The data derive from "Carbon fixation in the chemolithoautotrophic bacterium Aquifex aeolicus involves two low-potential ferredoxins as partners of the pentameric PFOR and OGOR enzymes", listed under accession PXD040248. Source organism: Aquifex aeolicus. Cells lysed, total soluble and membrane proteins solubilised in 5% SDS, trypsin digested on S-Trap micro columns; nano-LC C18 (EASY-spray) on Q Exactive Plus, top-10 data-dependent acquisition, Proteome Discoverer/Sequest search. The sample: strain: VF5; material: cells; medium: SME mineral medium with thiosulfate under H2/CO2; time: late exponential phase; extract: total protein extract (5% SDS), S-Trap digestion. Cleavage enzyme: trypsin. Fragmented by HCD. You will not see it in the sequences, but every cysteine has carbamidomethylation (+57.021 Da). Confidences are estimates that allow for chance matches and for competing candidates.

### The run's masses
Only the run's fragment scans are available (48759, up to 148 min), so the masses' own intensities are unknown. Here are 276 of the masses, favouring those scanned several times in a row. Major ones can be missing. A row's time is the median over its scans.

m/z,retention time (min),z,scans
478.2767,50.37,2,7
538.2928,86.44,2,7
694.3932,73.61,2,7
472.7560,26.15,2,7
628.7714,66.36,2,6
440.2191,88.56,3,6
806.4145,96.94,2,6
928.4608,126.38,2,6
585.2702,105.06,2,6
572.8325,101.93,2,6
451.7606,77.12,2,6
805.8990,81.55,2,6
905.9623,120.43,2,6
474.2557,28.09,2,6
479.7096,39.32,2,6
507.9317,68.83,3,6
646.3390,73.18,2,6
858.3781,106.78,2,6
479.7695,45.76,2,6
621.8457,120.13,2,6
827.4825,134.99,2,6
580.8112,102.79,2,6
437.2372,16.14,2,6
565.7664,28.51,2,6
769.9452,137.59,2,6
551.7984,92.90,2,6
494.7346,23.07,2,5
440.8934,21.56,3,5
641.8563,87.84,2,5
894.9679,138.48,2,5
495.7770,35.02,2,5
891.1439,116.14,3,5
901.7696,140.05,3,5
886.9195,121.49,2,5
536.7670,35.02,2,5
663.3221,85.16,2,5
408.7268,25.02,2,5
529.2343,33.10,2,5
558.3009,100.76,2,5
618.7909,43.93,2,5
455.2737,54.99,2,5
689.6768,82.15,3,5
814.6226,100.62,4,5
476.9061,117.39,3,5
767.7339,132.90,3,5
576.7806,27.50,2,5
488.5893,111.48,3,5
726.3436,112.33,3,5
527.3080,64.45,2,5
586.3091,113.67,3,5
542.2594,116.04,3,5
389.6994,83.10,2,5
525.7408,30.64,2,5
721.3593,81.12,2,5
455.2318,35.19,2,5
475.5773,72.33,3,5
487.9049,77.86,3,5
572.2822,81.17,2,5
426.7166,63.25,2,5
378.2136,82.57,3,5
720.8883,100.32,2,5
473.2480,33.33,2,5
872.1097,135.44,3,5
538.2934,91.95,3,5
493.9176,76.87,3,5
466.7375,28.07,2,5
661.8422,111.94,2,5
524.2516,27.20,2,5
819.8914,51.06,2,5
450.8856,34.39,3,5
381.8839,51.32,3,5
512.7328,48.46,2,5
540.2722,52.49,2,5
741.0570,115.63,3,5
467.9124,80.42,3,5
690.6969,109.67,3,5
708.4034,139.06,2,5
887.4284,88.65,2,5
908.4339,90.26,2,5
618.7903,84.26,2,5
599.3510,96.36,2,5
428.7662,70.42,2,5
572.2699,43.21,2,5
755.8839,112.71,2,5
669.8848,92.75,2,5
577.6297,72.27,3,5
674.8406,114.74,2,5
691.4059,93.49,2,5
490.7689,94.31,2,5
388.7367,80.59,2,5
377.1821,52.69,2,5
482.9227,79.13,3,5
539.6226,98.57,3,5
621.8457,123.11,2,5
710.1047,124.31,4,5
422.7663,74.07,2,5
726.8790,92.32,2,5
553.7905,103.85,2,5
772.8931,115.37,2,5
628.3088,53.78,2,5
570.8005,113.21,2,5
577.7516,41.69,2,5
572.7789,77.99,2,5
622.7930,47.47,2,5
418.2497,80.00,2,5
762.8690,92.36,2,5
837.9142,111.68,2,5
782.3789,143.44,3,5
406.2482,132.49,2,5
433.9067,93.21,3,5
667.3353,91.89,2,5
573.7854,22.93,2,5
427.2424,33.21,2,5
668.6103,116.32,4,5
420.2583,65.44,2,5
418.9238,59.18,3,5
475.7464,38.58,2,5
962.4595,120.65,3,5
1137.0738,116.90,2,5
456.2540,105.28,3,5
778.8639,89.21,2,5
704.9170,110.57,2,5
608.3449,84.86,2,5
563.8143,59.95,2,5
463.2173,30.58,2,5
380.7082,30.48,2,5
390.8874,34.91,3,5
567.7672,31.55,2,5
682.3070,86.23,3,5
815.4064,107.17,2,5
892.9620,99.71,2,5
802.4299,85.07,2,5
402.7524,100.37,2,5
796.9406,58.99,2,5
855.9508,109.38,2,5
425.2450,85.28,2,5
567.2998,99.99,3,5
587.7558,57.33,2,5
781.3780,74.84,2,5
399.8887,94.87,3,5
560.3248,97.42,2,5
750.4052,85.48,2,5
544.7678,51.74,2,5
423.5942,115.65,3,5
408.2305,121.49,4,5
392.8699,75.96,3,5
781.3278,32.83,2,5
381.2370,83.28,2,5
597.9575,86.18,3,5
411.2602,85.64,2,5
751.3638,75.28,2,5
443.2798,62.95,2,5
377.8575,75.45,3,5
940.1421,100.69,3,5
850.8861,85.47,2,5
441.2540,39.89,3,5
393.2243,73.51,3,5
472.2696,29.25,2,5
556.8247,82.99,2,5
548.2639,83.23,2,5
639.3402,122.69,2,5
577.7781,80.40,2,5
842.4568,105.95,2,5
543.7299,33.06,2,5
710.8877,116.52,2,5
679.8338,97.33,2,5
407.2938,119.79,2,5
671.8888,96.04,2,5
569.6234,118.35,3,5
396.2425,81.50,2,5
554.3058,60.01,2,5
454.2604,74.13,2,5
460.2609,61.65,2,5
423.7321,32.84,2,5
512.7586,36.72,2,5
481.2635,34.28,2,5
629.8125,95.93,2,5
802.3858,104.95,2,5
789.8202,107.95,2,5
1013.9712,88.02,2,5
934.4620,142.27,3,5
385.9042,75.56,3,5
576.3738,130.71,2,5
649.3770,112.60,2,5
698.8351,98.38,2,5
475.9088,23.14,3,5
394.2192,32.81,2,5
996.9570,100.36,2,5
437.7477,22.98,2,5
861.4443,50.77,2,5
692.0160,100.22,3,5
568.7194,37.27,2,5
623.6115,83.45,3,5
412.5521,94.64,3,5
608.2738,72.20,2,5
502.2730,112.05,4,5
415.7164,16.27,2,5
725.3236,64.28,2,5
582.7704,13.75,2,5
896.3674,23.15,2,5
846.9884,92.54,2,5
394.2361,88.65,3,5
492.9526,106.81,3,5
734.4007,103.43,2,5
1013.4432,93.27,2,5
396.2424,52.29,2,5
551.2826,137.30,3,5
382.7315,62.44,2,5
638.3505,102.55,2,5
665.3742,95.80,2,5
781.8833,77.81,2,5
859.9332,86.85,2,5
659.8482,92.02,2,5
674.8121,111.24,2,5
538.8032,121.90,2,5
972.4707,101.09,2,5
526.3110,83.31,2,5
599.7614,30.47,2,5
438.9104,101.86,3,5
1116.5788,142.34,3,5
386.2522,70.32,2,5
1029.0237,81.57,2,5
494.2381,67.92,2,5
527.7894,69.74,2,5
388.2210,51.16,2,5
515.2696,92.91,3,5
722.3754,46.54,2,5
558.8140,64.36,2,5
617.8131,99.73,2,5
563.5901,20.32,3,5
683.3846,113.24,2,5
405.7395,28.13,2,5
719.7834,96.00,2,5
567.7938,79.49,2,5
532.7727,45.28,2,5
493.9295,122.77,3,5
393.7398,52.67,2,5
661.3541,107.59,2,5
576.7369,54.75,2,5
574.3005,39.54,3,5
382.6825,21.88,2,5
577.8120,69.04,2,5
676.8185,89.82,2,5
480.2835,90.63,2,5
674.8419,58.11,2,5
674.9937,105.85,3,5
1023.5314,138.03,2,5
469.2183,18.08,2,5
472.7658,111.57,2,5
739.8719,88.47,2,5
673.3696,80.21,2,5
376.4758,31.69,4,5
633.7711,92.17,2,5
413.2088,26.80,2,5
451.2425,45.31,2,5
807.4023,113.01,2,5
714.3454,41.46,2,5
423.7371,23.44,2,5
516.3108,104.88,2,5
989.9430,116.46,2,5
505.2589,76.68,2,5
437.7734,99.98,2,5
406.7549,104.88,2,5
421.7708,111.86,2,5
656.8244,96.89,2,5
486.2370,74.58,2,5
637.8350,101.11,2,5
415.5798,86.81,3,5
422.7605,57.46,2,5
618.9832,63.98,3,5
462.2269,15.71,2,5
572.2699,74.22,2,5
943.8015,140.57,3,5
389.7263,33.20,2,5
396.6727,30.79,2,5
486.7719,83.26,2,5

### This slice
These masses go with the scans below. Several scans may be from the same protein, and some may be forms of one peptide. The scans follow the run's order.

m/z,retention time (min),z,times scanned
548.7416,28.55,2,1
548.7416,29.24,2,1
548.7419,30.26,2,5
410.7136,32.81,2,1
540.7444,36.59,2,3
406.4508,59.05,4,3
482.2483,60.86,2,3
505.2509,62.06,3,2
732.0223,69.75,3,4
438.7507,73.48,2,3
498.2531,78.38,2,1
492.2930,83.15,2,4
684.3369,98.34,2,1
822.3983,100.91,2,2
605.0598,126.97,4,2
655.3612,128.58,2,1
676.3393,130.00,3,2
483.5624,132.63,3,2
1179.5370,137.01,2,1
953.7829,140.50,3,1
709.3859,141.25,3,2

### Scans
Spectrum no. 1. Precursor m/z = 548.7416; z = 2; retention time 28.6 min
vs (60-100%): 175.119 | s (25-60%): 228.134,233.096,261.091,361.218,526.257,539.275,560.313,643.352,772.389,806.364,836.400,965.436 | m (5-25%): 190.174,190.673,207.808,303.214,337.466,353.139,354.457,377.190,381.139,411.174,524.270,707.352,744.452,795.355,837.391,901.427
Putative peptide: MEEM[Oxidation]AQSVR
Assignment confidence: 99%
From: NADH-quinone oxidoreductase subunit C/D 2 (nuoC2, O67335)
Annotated peaks:
mz,ion
175.119,y1
261.091,b2
560.313,y5
836.400,y7
233.096,a2
643.352,y6-CH4SO
361.218,y3
965.436,y8
707.352,y6

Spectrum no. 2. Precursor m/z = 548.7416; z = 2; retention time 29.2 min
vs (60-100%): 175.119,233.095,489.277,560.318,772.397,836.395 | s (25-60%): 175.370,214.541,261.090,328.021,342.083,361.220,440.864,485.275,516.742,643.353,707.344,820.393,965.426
The same precursor as scan 1. Recurring here: that scan's b2, y1, y3, y5, y6, y7 and y8.
Putative peptide: MEEM[Oxidation]AQSVR
Assignment confidence: 99%
From: NADH-quinone oxidoreductase subunit C/D 2 (nuoC2, O67335)
Annotated peaks:
mz,ion
560.318,y5
175.119,y1
233.095,a2
772.397,y7-CH4SO
836.395,y7
489.277,y4
707.344,y6
361.220,y3
965.426,y8
261.090,b2
643.353,y6-CH4SO
516.742,prec-CH4SO++

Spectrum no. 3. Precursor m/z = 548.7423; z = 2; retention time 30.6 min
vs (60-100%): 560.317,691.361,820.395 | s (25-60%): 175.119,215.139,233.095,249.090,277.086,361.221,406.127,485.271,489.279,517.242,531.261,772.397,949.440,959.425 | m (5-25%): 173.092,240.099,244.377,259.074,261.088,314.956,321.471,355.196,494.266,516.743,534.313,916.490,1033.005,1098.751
The same precursor as scan 1, but 2 min later. A modification may sit on another residue here, which would move the fragments between the two sites. The peaks in common include scan 1's y1, y3 and y5.
Putative peptide: M[Oxidation]EEMAQSVR
Assignment confidence: 99%
From: NADH-quinone oxidoreductase subunit C/D 2 (nuoC2, O67335)
Annotated peaks:
mz,ion
820.395,y7
691.361,y6
560.317,y5
406.127,b3
489.279,y4
175.119,y1
361.221,y3
949.440,y8
277.086,b2
249.090,a2
259.074,b2-H2O
516.743,prec-CH4SO++

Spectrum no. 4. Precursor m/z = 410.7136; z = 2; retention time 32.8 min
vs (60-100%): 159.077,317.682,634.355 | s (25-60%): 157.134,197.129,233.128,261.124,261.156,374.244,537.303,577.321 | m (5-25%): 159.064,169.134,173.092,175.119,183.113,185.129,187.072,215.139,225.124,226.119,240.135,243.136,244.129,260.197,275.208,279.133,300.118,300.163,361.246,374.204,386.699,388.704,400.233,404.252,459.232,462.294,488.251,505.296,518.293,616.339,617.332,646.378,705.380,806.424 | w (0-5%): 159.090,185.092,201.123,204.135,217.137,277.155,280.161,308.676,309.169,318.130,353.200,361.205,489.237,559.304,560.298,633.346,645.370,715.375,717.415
Putative peptide: DAPYLNK
Assignment confidence: 99%
From: NADH-quinone oxidoreductase subunit C/D 2 (nuoC2, O67335)
Annotated peaks:
mz,ion
159.077,a2
317.682,y5++
634.355,y5
537.303,y4
261.124,int PY
233.128,int PY-CO
374.244,y3
261.156,y2
187.072,b2
488.251,int PYLN
244.129,y2-NH3
617.332,y5-NH3
309.169,y5-NH3++
277.155,int YL
353.200,y6++
Further peaks fit a co-eluting peptide: LAIETAETEKK [z=3] - b2 185.129, y2 275.208, y3 404.252, y4 505.296, y6 705.380, y7 806.424

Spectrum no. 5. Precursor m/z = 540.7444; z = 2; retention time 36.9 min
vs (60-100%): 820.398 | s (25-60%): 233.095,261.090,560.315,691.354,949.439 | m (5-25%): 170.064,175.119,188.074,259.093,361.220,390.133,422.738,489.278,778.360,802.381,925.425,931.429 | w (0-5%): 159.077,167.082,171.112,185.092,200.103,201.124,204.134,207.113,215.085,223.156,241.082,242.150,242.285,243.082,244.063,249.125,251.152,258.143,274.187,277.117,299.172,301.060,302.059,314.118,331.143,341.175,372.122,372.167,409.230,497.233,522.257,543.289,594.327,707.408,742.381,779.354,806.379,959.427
Against scan 1, this peptide measures about 15.99 Da lighter. Recurring here: that scan's b2, y1, y3 and y5. Moved by the same mass: scan 1's y6 to 691.354, y7 to 820.398, y8 to 949.439.
Putative peptide: MEEMAQSVR
Assignment confidence: 99%
From: NADH-quinone oxidoreductase subunit C/D 2 (nuoC2, O67335)
Annotated peaks:
mz,ion
820.398,y7
233.095,a2
560.315,y5
691.354,y6
261.090,b2
949.439,y8
390.133,b3
489.278,y4
361.220,y3
175.119,y1
802.381,y7-H2O
931.429,y8-H2O
259.093,int EE
372.122,b3-H2O
274.187,y2
543.289,y5-NH3
200.103,int AQ
331.143,int MAQ
241.082,int EE-H2O
243.082,b2-H2O

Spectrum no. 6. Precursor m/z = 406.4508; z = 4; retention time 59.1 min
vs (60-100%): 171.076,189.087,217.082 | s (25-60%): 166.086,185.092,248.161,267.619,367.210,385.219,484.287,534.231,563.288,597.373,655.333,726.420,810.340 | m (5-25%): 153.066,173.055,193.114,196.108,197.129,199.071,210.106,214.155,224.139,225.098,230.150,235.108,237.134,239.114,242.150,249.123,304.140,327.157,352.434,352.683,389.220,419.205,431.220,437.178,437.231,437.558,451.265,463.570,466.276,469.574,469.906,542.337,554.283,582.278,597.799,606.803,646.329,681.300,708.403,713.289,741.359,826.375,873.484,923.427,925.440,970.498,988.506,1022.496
Putative peptide: TDPPSHDFELVHTK
Assignment confidence: 99%
From: NADH-quinone oxidoreductase subunit C/D 2 (nuoC2, O67335)
Annotated peaks:
mz,ion
189.087,a2
217.082,b2
385.219,y3
655.333,y11++
248.161,y2
534.231,int PPSHD
726.420,y6
597.373,y5
484.287,y4
563.288,y9++
185.092,int PS
367.210,y3-H2O
437.178,int PSHD
239.114,int HT
352.434,y12++++
469.906,y12+++ M+1
988.506,y8
469.574,y12+++
646.329,y11-H2O++
873.484,y7
352.683,y12++++ M+1
554.283,y9-H2O++
713.289,int PSHDFE
606.803,y10++
419.205,int PPSH
708.403,y6-H2O
230.150,y2-H2O
970.498,y8-H2O
466.276,y4-H2O
237.134,int VH
597.799,y10-H2O++
199.071,b2-H2O
225.098,int SH
681.300,int PPSHDF
451.265,int LVHT
193.114,y3++

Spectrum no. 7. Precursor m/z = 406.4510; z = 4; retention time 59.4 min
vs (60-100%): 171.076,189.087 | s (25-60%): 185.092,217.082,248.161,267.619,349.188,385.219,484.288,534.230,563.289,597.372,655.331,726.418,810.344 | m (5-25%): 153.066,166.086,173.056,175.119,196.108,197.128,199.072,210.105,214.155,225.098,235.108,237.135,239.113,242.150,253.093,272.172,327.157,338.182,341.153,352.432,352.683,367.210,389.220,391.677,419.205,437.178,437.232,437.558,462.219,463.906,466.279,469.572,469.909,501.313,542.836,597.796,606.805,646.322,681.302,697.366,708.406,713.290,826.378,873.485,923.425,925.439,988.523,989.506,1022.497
Same precursor as scan 6 and at about the same time. Recurring here: scan 6's y5, y6, y7, y9++, y10++, y11++, y12+++ and y12++++.
Putative peptide: TDPPSHDFELVHTK
Assignment confidence: 99%
From: NADH-quinone oxidoreductase subunit C/D 2 (nuoC2, O67335)
Annotated peaks:
mz,ion
189.087,a2
385.219,y3
217.082,b2
655.331,y11++
597.372,y5
534.230,int PPSHD
248.161,y2
484.288,y4
563.289,y9++
726.418,y6
437.178,int PSHD
606.805,y10++
367.210,y3-H2O
469.909,y12+++ M+1
873.485,y7
419.205,int PPSH
646.322,y11-H2O++
713.290,int PSHDFE
469.572,y12+++
352.432,y12++++
338.182,int VHT
708.406,y6-H2O
466.279,y4-H2O
681.302,int PPSHDF
352.683,y12++++ M+1
597.796,y10-H2O++
199.072,b2-H2O

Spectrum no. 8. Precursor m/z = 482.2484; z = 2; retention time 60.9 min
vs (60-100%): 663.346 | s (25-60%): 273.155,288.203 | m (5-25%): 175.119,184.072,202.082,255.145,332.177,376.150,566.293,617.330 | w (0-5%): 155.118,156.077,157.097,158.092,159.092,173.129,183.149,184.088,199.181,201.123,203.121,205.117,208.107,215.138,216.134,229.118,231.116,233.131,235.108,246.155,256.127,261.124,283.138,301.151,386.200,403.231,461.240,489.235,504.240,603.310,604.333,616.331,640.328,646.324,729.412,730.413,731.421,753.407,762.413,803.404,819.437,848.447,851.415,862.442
Putative peptide: GSGVPYDLR
Assignment confidence: 99%
From: NADH-quinone oxidoreductase subunit C/D 2 (nuoC2, O67335)
Annotated peaks:
mz,ion
663.346,y5
288.203,y2
273.155,a4
184.072,b3-H2O
332.177,y5++
202.082,b3
175.119,y1
566.293,y4
376.150,int PYD
301.151,b4
819.437,y7
646.324,y5-NH3
403.231,y3
201.123,int DL-CO
261.124,int PY
762.413,y6
489.235,int PYDL
283.138,b4-H2O
229.118,int DL
386.200,y3-NH3
158.092,y1-NH3
157.097,int GV

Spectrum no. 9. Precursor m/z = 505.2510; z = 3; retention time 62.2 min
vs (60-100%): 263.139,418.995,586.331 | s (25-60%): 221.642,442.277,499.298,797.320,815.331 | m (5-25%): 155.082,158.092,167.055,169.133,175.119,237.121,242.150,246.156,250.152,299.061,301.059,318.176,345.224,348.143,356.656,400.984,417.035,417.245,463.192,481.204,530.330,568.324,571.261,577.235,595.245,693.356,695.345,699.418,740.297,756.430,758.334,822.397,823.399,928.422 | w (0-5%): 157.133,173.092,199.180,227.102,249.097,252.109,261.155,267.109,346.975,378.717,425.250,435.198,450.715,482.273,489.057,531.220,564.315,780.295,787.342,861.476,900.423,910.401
Putative peptide: EDVHNYGLSGPVAR
Assignment confidence: 99%
From: NADH-quinone oxidoreductase subunit C/D 2 (nuoC2, O67335)
Annotated peaks:
mz,ion
586.331,y6
442.277,y4
499.298,y5
221.642,y4++
815.331,b7
797.320,b7-H2O
345.224,y3
577.235,b5-H2O
175.119,y1
246.156,y2
756.430,y8
740.297,b6-H2O
481.204,b4
699.418,y7
595.245,b5
250.152,y5++
928.422,b8
463.192,b4-H2O
158.092,y1-NH3
568.324,y6-H2O
155.082,int GP
910.401,b8-H2O
378.717,y8++
787.342,a7
252.109,int HN
900.423,a8
425.250,y4-NH3
482.273,y5-NH3

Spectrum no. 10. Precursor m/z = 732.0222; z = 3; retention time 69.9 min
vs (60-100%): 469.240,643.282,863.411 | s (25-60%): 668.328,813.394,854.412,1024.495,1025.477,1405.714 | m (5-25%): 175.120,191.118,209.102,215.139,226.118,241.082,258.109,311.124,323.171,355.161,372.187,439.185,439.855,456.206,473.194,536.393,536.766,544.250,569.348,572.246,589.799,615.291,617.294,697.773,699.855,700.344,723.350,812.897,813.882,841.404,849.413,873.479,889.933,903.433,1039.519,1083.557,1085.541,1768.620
Putative peptide: AFSEHAPSLQSSRPETPPQQ
Assignment confidence: 90%
From: Na(+)/H(+) antiporter (napA3, O67823)
Annotated peaks:
mz,ion
863.411,b16++
643.282,b6
469.240,y4
854.412,b16-H2O++
1024.495,b19++
572.246,b5
372.187,y3
226.118,int PQ
355.161,y3-NH3
323.171,int PPQ
615.291,a6
1039.519,y9
903.433,b17-NH3++
258.109,y2-NH3
544.250,a5
812.897,b15++
209.102,int HA
191.118,a2

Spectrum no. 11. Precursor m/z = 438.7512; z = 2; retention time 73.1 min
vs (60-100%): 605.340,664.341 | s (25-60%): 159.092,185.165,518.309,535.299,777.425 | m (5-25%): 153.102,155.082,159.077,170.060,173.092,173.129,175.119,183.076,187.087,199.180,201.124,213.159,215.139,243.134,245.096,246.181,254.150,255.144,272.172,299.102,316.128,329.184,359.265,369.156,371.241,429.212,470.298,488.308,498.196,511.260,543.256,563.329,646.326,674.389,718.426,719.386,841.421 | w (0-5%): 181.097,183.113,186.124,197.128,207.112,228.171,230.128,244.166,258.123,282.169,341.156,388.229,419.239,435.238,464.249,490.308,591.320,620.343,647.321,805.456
Putative peptide: ASLSFVPR
Assignment confidence: 99%
From: Na(+)/H(+) antiporter (napA3, O67823)
Annotated peaks:
mz,ion
518.309,y4
175.119,y1
718.426,y6
272.172,y2
371.241,y3
255.144,y2-NH3
254.150,b3-H2O
159.077,b2
805.456,y7
244.166,a3

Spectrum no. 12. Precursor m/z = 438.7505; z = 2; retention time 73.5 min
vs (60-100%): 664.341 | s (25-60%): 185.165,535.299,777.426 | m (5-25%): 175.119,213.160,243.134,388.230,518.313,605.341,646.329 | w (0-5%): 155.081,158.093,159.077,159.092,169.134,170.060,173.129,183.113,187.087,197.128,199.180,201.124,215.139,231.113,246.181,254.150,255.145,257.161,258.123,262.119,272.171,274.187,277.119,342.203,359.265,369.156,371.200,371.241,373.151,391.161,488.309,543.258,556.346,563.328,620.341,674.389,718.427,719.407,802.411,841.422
The same precursor as scan 11 and at about the same time. Recurring here: that scan's b2, y1, y2, y3, y4 and y6.
Putative peptide: ASLSFVPR
Assignment confidence: 90%
From: Na(+)/H(+) antiporter (napA3, O67823)
Annotated peaks:
mz,ion
175.119,y1
518.313,y4
718.427,y6
272.171,y2
255.145,y2-NH3
371.241,y3
254.150,b3-H2O
158.093,y1-NH3
159.077,b2
Further peaks fit a co-eluting peptide: VLEFNVR [z=2] - b2 213.160, y2 274.187, b3 342.203, y3 388.230, y4 535.299, y5 664.341, y6 777.426

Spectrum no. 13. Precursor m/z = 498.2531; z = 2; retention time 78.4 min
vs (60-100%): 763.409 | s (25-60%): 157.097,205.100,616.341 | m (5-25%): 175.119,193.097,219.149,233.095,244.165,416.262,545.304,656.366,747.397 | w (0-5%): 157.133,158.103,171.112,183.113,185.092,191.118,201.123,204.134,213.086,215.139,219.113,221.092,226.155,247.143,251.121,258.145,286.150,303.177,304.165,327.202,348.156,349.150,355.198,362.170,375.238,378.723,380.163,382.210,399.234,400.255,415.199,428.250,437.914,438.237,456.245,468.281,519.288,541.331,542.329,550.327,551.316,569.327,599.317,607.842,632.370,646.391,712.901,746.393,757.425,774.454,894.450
Putative peptide: TMFAELQR
Assignment confidence: 99%
From: NADH-quinone oxidoreductase subunit C/D 2 (nuoC2, O67335)
Annotated peaks:
mz,ion
763.409,y6
205.100,a2
616.341,y5
233.095,b2
545.304,y4
416.262,y3
175.119,y1
191.118,int FA-CO
219.113,int FA
894.450,y7
348.156,int FAE
303.177,y2
286.150,y2-NH3
380.163,b3
399.234,y3-NH3
382.210,y6++
599.317,y5-NH3

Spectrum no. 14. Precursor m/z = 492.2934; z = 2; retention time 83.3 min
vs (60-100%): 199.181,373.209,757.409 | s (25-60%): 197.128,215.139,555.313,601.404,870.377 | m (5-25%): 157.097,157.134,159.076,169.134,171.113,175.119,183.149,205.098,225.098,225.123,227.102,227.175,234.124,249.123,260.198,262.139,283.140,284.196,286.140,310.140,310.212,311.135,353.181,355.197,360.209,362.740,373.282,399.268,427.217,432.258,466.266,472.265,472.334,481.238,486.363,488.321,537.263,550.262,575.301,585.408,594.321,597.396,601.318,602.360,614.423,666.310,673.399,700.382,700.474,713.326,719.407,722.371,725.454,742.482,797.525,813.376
Putative peptide: LLGVEVPEK
Assignment confidence: 99%
From: NADH-quinone oxidoreductase subunit C/D 2 (nuoC2, O67335)
Annotated peaks:
mz,ion
757.409,y7
373.209,y3
199.181,a2
227.175,b2
286.140,int GVE
601.318,y5
284.196,b3
355.197,y3-H2O
700.382,y6

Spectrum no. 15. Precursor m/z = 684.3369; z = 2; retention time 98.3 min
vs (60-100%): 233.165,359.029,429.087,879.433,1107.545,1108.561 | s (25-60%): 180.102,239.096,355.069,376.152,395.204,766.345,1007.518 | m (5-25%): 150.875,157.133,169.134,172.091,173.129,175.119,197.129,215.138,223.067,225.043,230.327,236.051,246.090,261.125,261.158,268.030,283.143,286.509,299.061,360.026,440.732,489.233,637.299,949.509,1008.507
Putative peptide: IM[Oxidation]DIIEGNAGYR
Assignment confidence: 99%
From: NADH-quinone oxidoreductase subunit C/D 2 (nuoC2, O67335)
Annotated peaks:
mz,ion
879.433,y8
1107.545,y10
766.345,y7
376.152,b3
395.204,y3
637.299,y6
175.119,y1
197.129,b2-CH4SO
261.125,b2
489.233,b4

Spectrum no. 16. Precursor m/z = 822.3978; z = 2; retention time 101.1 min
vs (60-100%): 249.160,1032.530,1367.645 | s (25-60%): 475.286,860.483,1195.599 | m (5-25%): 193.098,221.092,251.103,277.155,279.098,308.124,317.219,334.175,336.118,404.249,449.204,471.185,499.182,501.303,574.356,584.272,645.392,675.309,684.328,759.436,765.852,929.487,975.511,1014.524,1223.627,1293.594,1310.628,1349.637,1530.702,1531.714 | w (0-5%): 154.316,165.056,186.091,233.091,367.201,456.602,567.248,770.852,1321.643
Putative peptide: no reliable match

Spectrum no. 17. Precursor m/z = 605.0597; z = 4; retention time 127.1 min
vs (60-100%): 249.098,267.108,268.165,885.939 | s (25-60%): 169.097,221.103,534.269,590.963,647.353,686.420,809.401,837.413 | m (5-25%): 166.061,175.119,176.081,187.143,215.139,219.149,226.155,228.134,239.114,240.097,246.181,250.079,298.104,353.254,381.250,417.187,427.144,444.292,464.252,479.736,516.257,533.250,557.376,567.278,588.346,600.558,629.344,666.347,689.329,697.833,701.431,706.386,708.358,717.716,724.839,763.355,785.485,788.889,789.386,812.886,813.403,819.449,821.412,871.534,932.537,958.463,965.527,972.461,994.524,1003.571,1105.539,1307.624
Putative peptide: EHPAVIPPKEDVFHDLESMVK
Assignment confidence: 99%
From: NADH-quinone oxidoreductase subunit C/D 2 (nuoC2, O67335)
Annotated peaks:
mz,ion
885.939,y15++
267.108,b2
268.165,int PAV
249.098,b2-H2O
837.413,y14++
169.097,int PA
534.269,b5
590.963,y15+++
647.353,b6
821.412,y7
381.250,int PAVI
516.257,b5-H2O
717.716,y19+++
629.344,b6-H2O
479.736,y8++
958.463,y8
706.386,y6
246.181,y2
600.558,prec-H2O++++
464.252,y4
239.114,a2
567.278,int PPKED
789.386,y13++ M+1
666.347,int PPKEDV
788.889,y13++
226.155,int PK
417.187,b4-H2O
1105.539,y9
724.839,y12++

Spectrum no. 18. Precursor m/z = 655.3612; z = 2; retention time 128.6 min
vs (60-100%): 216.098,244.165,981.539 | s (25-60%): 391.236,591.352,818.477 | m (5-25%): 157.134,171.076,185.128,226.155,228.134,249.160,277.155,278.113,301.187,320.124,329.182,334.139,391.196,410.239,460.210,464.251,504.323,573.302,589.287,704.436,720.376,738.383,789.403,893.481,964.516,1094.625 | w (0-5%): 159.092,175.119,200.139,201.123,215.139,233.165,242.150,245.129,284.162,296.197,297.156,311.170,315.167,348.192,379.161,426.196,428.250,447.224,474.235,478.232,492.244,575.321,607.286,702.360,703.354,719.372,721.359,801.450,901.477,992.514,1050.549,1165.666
Putative peptide: SGALYNLSIFPK
Assignment confidence: 99%
From: NADH-quinone oxidoreductase subunit C/D 2 (nuoC2, O67335)
Annotated peaks:
mz,ion
216.098,b3
981.539,y8
244.165,y2
818.477,y7
391.236,y3
591.352,y5
704.436,y6
1094.625,y9
329.182,b4
301.187,a4
249.160,int LY-CO
226.155,y2-H2O
157.134,int AL-CO
278.113,int YN
228.134,int NL
504.323,y4
277.155,int LY
391.196,int LYN
185.128,int AL
464.251,a5
964.516,y8-NH3
297.156,int NLS-H2O
200.139,int NL-CO
719.372,b7
201.123,int LS
492.244,b5
242.150,int GAL
801.450,y7-NH3
428.250,int NLSI
1165.666,y10
348.192,int ALY
474.235,b5-H2O
315.167,int NLS
311.170,b4-H2O
478.232,int YNLS
245.129,int FP
901.477,b9-H2O

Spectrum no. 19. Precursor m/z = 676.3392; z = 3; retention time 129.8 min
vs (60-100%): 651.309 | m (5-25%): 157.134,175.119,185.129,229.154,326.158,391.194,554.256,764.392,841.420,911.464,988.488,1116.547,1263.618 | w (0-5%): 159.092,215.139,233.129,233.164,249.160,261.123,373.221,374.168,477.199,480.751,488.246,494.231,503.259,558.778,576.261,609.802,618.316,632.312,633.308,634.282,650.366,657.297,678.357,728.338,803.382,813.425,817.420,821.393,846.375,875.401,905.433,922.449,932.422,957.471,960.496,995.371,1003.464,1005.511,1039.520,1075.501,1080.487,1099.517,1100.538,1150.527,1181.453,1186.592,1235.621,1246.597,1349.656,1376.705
Putative peptide: LAENLHYFQFIPYTDR
Assignment confidence: 99%
From: NADH-quinone oxidoreductase subunit C/D 2 (nuoC2, O67335)
Annotated peaks:
mz,ion
651.309,y5
1116.547,b9
1263.618,b10
326.158,y5++
175.119,y1
554.256,y4
988.488,b8
911.464,y7
157.134,a2
841.420,b7
764.392,y6
185.129,b2
391.194,y3
634.282,y5-NH3
558.778,b9++
678.357,b6
1186.592,y9
233.129,int PY-CO
1235.621,a10
813.425,a7
960.496,a8
1349.656,y10
1246.597,b10-NH3
957.471,y15++
1039.520,y8
576.261,int HYFQ
650.366,a6
632.312,b10++
261.123,int PY
1376.705,b11
374.168,y3-NH3
477.199,int PYTD
1099.517,b9-NH3

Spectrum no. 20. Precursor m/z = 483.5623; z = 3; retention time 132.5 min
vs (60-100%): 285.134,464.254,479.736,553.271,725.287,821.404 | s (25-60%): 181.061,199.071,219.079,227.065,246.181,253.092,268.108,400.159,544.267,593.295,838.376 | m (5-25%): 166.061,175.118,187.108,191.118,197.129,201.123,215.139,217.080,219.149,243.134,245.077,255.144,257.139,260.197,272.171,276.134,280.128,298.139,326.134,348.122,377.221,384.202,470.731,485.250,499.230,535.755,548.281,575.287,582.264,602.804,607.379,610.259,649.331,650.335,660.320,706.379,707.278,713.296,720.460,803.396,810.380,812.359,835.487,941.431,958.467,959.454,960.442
Against scan 17, this peptide measures about 968.54 Da lighter. Shared peaks include scan 17's y2, y4, y6, y7, y8 and y8++.
Putative peptide: EDVFHDLESMVK
Assignment confidence: 99%
From: NADH-quinone oxidoreductase subunit C/D 2 (nuoC2, O67335)
Annotated peaks:
mz,ion
725.287,b6-H2O
479.736,y8++
553.271,y9++
464.254,y4
821.404,y7
285.134,int FH
246.181,y2
593.295,y5
400.159,int FHD
544.267,y9-H2O++
838.376,b7-H2O
253.092,int HD
227.065,b2-H2O
219.079,int SM
706.379,y6
958.467,y8
257.139,int FH-CO
377.221,y3
803.396,y7-H2O
660.320,y11++
470.731,y8-H2O++
602.804,y10++
610.259,b5-H2O
245.077,b2
499.230,int DVFH
941.431,y8-NH3
217.080,a2
348.122,int ESM
384.202,int VFH
575.287,y5-H2O
326.134,b3-H2O
243.134,int LE
215.139,int LE-CO

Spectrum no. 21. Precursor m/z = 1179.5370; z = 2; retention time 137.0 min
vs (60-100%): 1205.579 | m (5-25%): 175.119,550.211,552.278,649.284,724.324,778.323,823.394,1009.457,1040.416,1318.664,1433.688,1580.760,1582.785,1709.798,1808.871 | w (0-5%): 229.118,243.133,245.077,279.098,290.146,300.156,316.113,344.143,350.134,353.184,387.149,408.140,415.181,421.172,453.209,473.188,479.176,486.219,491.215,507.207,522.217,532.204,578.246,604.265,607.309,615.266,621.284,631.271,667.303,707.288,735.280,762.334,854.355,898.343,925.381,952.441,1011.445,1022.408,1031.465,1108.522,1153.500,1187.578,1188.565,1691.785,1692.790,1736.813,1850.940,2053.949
Putative peptide: AAYDEVEFDIPVGEVGDVYDR
Assignment confidence: 99%
From: NADH-quinone oxidoreductase subunit C/D 2 (nuoC2, O67335)
Annotated peaks:
mz,ion
1205.579,y11
1709.798,y15
1580.760,y14
1318.664,y12
1433.688,y13
1009.457,y9
1040.416,b9
552.278,y4
649.284,b6
550.211,b5
175.119,y1
778.323,b7
724.324,y6
823.394,y7
1808.871,y16
453.209,y3
421.172,b4
408.140,int YDE
621.284,a6
344.143,int DEV
1692.790,y15-NH3
279.098,int YD
1108.522,y10
507.207,int YDEV
1188.565,y11-NH3
245.077,int DE
1153.500,b10
522.217,a5
952.441,y8
532.204,b5-H2O
229.118,int EV
473.188,int DEVE
667.303,y5
1187.578,y11-H2O
1691.785,b16
350.134,int AYD
491.215,int VEFD
290.146,y2
479.176,int AYDE
631.271,b6-H2O
1022.408,b9-H2O

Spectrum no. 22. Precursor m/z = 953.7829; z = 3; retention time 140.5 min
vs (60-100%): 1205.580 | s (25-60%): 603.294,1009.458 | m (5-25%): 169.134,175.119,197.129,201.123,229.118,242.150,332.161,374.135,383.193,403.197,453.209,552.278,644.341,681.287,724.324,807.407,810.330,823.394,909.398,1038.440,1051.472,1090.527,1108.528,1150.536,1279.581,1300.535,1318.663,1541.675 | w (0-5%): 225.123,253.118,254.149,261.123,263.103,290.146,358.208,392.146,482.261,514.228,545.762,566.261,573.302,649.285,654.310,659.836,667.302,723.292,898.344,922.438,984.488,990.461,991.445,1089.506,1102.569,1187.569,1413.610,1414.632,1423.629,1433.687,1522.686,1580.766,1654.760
Against scan 21, this peptide measures about 501.27 Da heavier. The peaks in common include that scan's y6, y7, y9, y10, y11, y12, y13 and y14. Shifted by that mass: that scan's b4 to 922.438 (b8 here), b5 to 1051.472 (b9 here), b6 to 1150.536 (b10 here), b7 to 1279.581 (b11 here), b9 to 1541.675 (b13 here).
Putative peptide: LQPYAAYDEVEFDIPVGEVGDVYDR
Assignment confidence: 99%
From: NADH-quinone oxidoreductase subunit C/D 2 (nuoC2, O67335)
Annotated peaks:
mz,ion
1205.580,y11
1009.458,y9
603.294,y11++
724.324,y6
169.134,int PV-CO
823.394,y7
242.150,b2
1108.528,y10
552.278,y4
197.129,int PV
1051.472,b9
383.193,int PVGE
175.119,y1
1150.536,b10
1279.581,b11
644.341,b6
1541.675,b13
681.287,int PYAAYD
807.407,b7
453.209,y3
403.197,y7-H2O++
332.161,int PYA
374.135,int EFD-H2O
1318.663,y12
229.118,int EV
201.123,int EV-CO
254.149,int PVG
566.261,int PYAAY
392.146,int EFD
991.445,y9-H2O
263.103,int FD
1433.687,y13
225.123,b2-NH3
667.302,y5
573.302,b5
482.261,int PVGEV
1654.760,b14
1580.766,y14
1187.569,y11-H2O
261.123,int PY
922.438,b8
290.146,y2
545.762,y10-H2O++
659.836,y12++

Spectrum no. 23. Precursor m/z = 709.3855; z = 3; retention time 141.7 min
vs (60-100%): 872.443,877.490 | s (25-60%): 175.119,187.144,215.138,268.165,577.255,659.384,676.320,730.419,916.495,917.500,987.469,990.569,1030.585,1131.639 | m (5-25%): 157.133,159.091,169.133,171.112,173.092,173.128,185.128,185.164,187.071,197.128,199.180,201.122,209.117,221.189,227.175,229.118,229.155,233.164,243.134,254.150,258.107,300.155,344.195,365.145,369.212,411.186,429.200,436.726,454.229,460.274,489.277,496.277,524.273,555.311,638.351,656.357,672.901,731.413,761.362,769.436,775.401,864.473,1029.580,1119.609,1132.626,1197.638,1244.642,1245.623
Putative peptide: TIADAIALLGSLDPVVGETDR
Assignment confidence: 90%
From: NADH-quinone oxidoreductase subunit C/D 2 (nuoC2, O67335)
Annotated peaks:
mz,ion
872.443,y8
187.144,a2
676.320,y6
215.138,b2
987.469,y9
577.255,y5
175.119,y1
268.165,b3-H2O
197.128,b2-H2O
656.357,b7
769.436,b8
638.351,b7-H2O
436.726,y8++
258.107,int ADA
454.229,b5-H2O
Further peaks fit a co-eluting peptide: EGIELFAGLGSAVR [z=2] - b2 187.071, b3 300.155, y5 489.277, y7 659.384, y8 730.419, y9 877.490, y10 990.569, y11 1119.609, b13 1244.642

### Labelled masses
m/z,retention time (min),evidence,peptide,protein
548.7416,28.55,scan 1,MEEM[Oxidation]AQSVR,nuoC2
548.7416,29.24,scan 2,MEEM[Oxidation]AQSVR,nuoC2
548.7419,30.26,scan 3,M[Oxidation]EEMAQSVR,nuoC2
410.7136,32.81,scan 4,DAPYLNK,nuoC2
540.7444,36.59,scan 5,MEEMAQSVR,nuoC2
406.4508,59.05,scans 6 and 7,TDPPSHDFELVHTK,nuoC2
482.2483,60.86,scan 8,GSGVPYDLR,nuoC2
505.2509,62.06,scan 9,EDVHNYGLSGPVAR,nuoC2
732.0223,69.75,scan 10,AFSEHAPSLQSSRPETPPQQ,napA3
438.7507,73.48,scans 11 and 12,ASLSFVPR,napA3
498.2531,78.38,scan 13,TMFAELQR,nuoC2
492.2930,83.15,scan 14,LLGVEVPEK,nuoC2
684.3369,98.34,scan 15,IM[Oxidation]DIIEGNAGYR,nuoC2
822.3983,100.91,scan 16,unknown,-
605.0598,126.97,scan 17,EHPAVIPPKEDVFHDLESMVK,nuoC2
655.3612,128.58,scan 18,SGALYNLSIFPK,nuoC2
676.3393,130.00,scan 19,LAENLHYFQFIPYTDR,nuoC2
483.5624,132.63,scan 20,EDVFHDLESMVK,nuoC2
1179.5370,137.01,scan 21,AAYDEVEFDIPVGEVGDVYDR,nuoC2
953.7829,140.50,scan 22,LQPYAAYDEVEFDIPVGEVGDVYDR,nuoC2
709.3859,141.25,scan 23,TIADAIALLGSLDPVVGETDR,nuoC2

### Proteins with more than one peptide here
- Scans 1, 2, 3, 4, 5, 6, 7, 8, 9, 13, 14, 15, 17, 18, 19, 20, 21, 22 and 23: 15 peptides of NADH-quinone oxidoreductase subunit C/D 2 (nuoC2, O67335). These scans cover residues 165-178, 242-257, 277-285, 291-298, 329-340, 400-422, 424-448, 453-461, 476-503, 549-560 and 566-586 of its 586 residues.
- Scans 10, 11 and 12: 2 peptides of Na(+)/H(+) antiporter (napA3, O67823). These scans cover residues 328-335 and 403-422 of its 422 residues.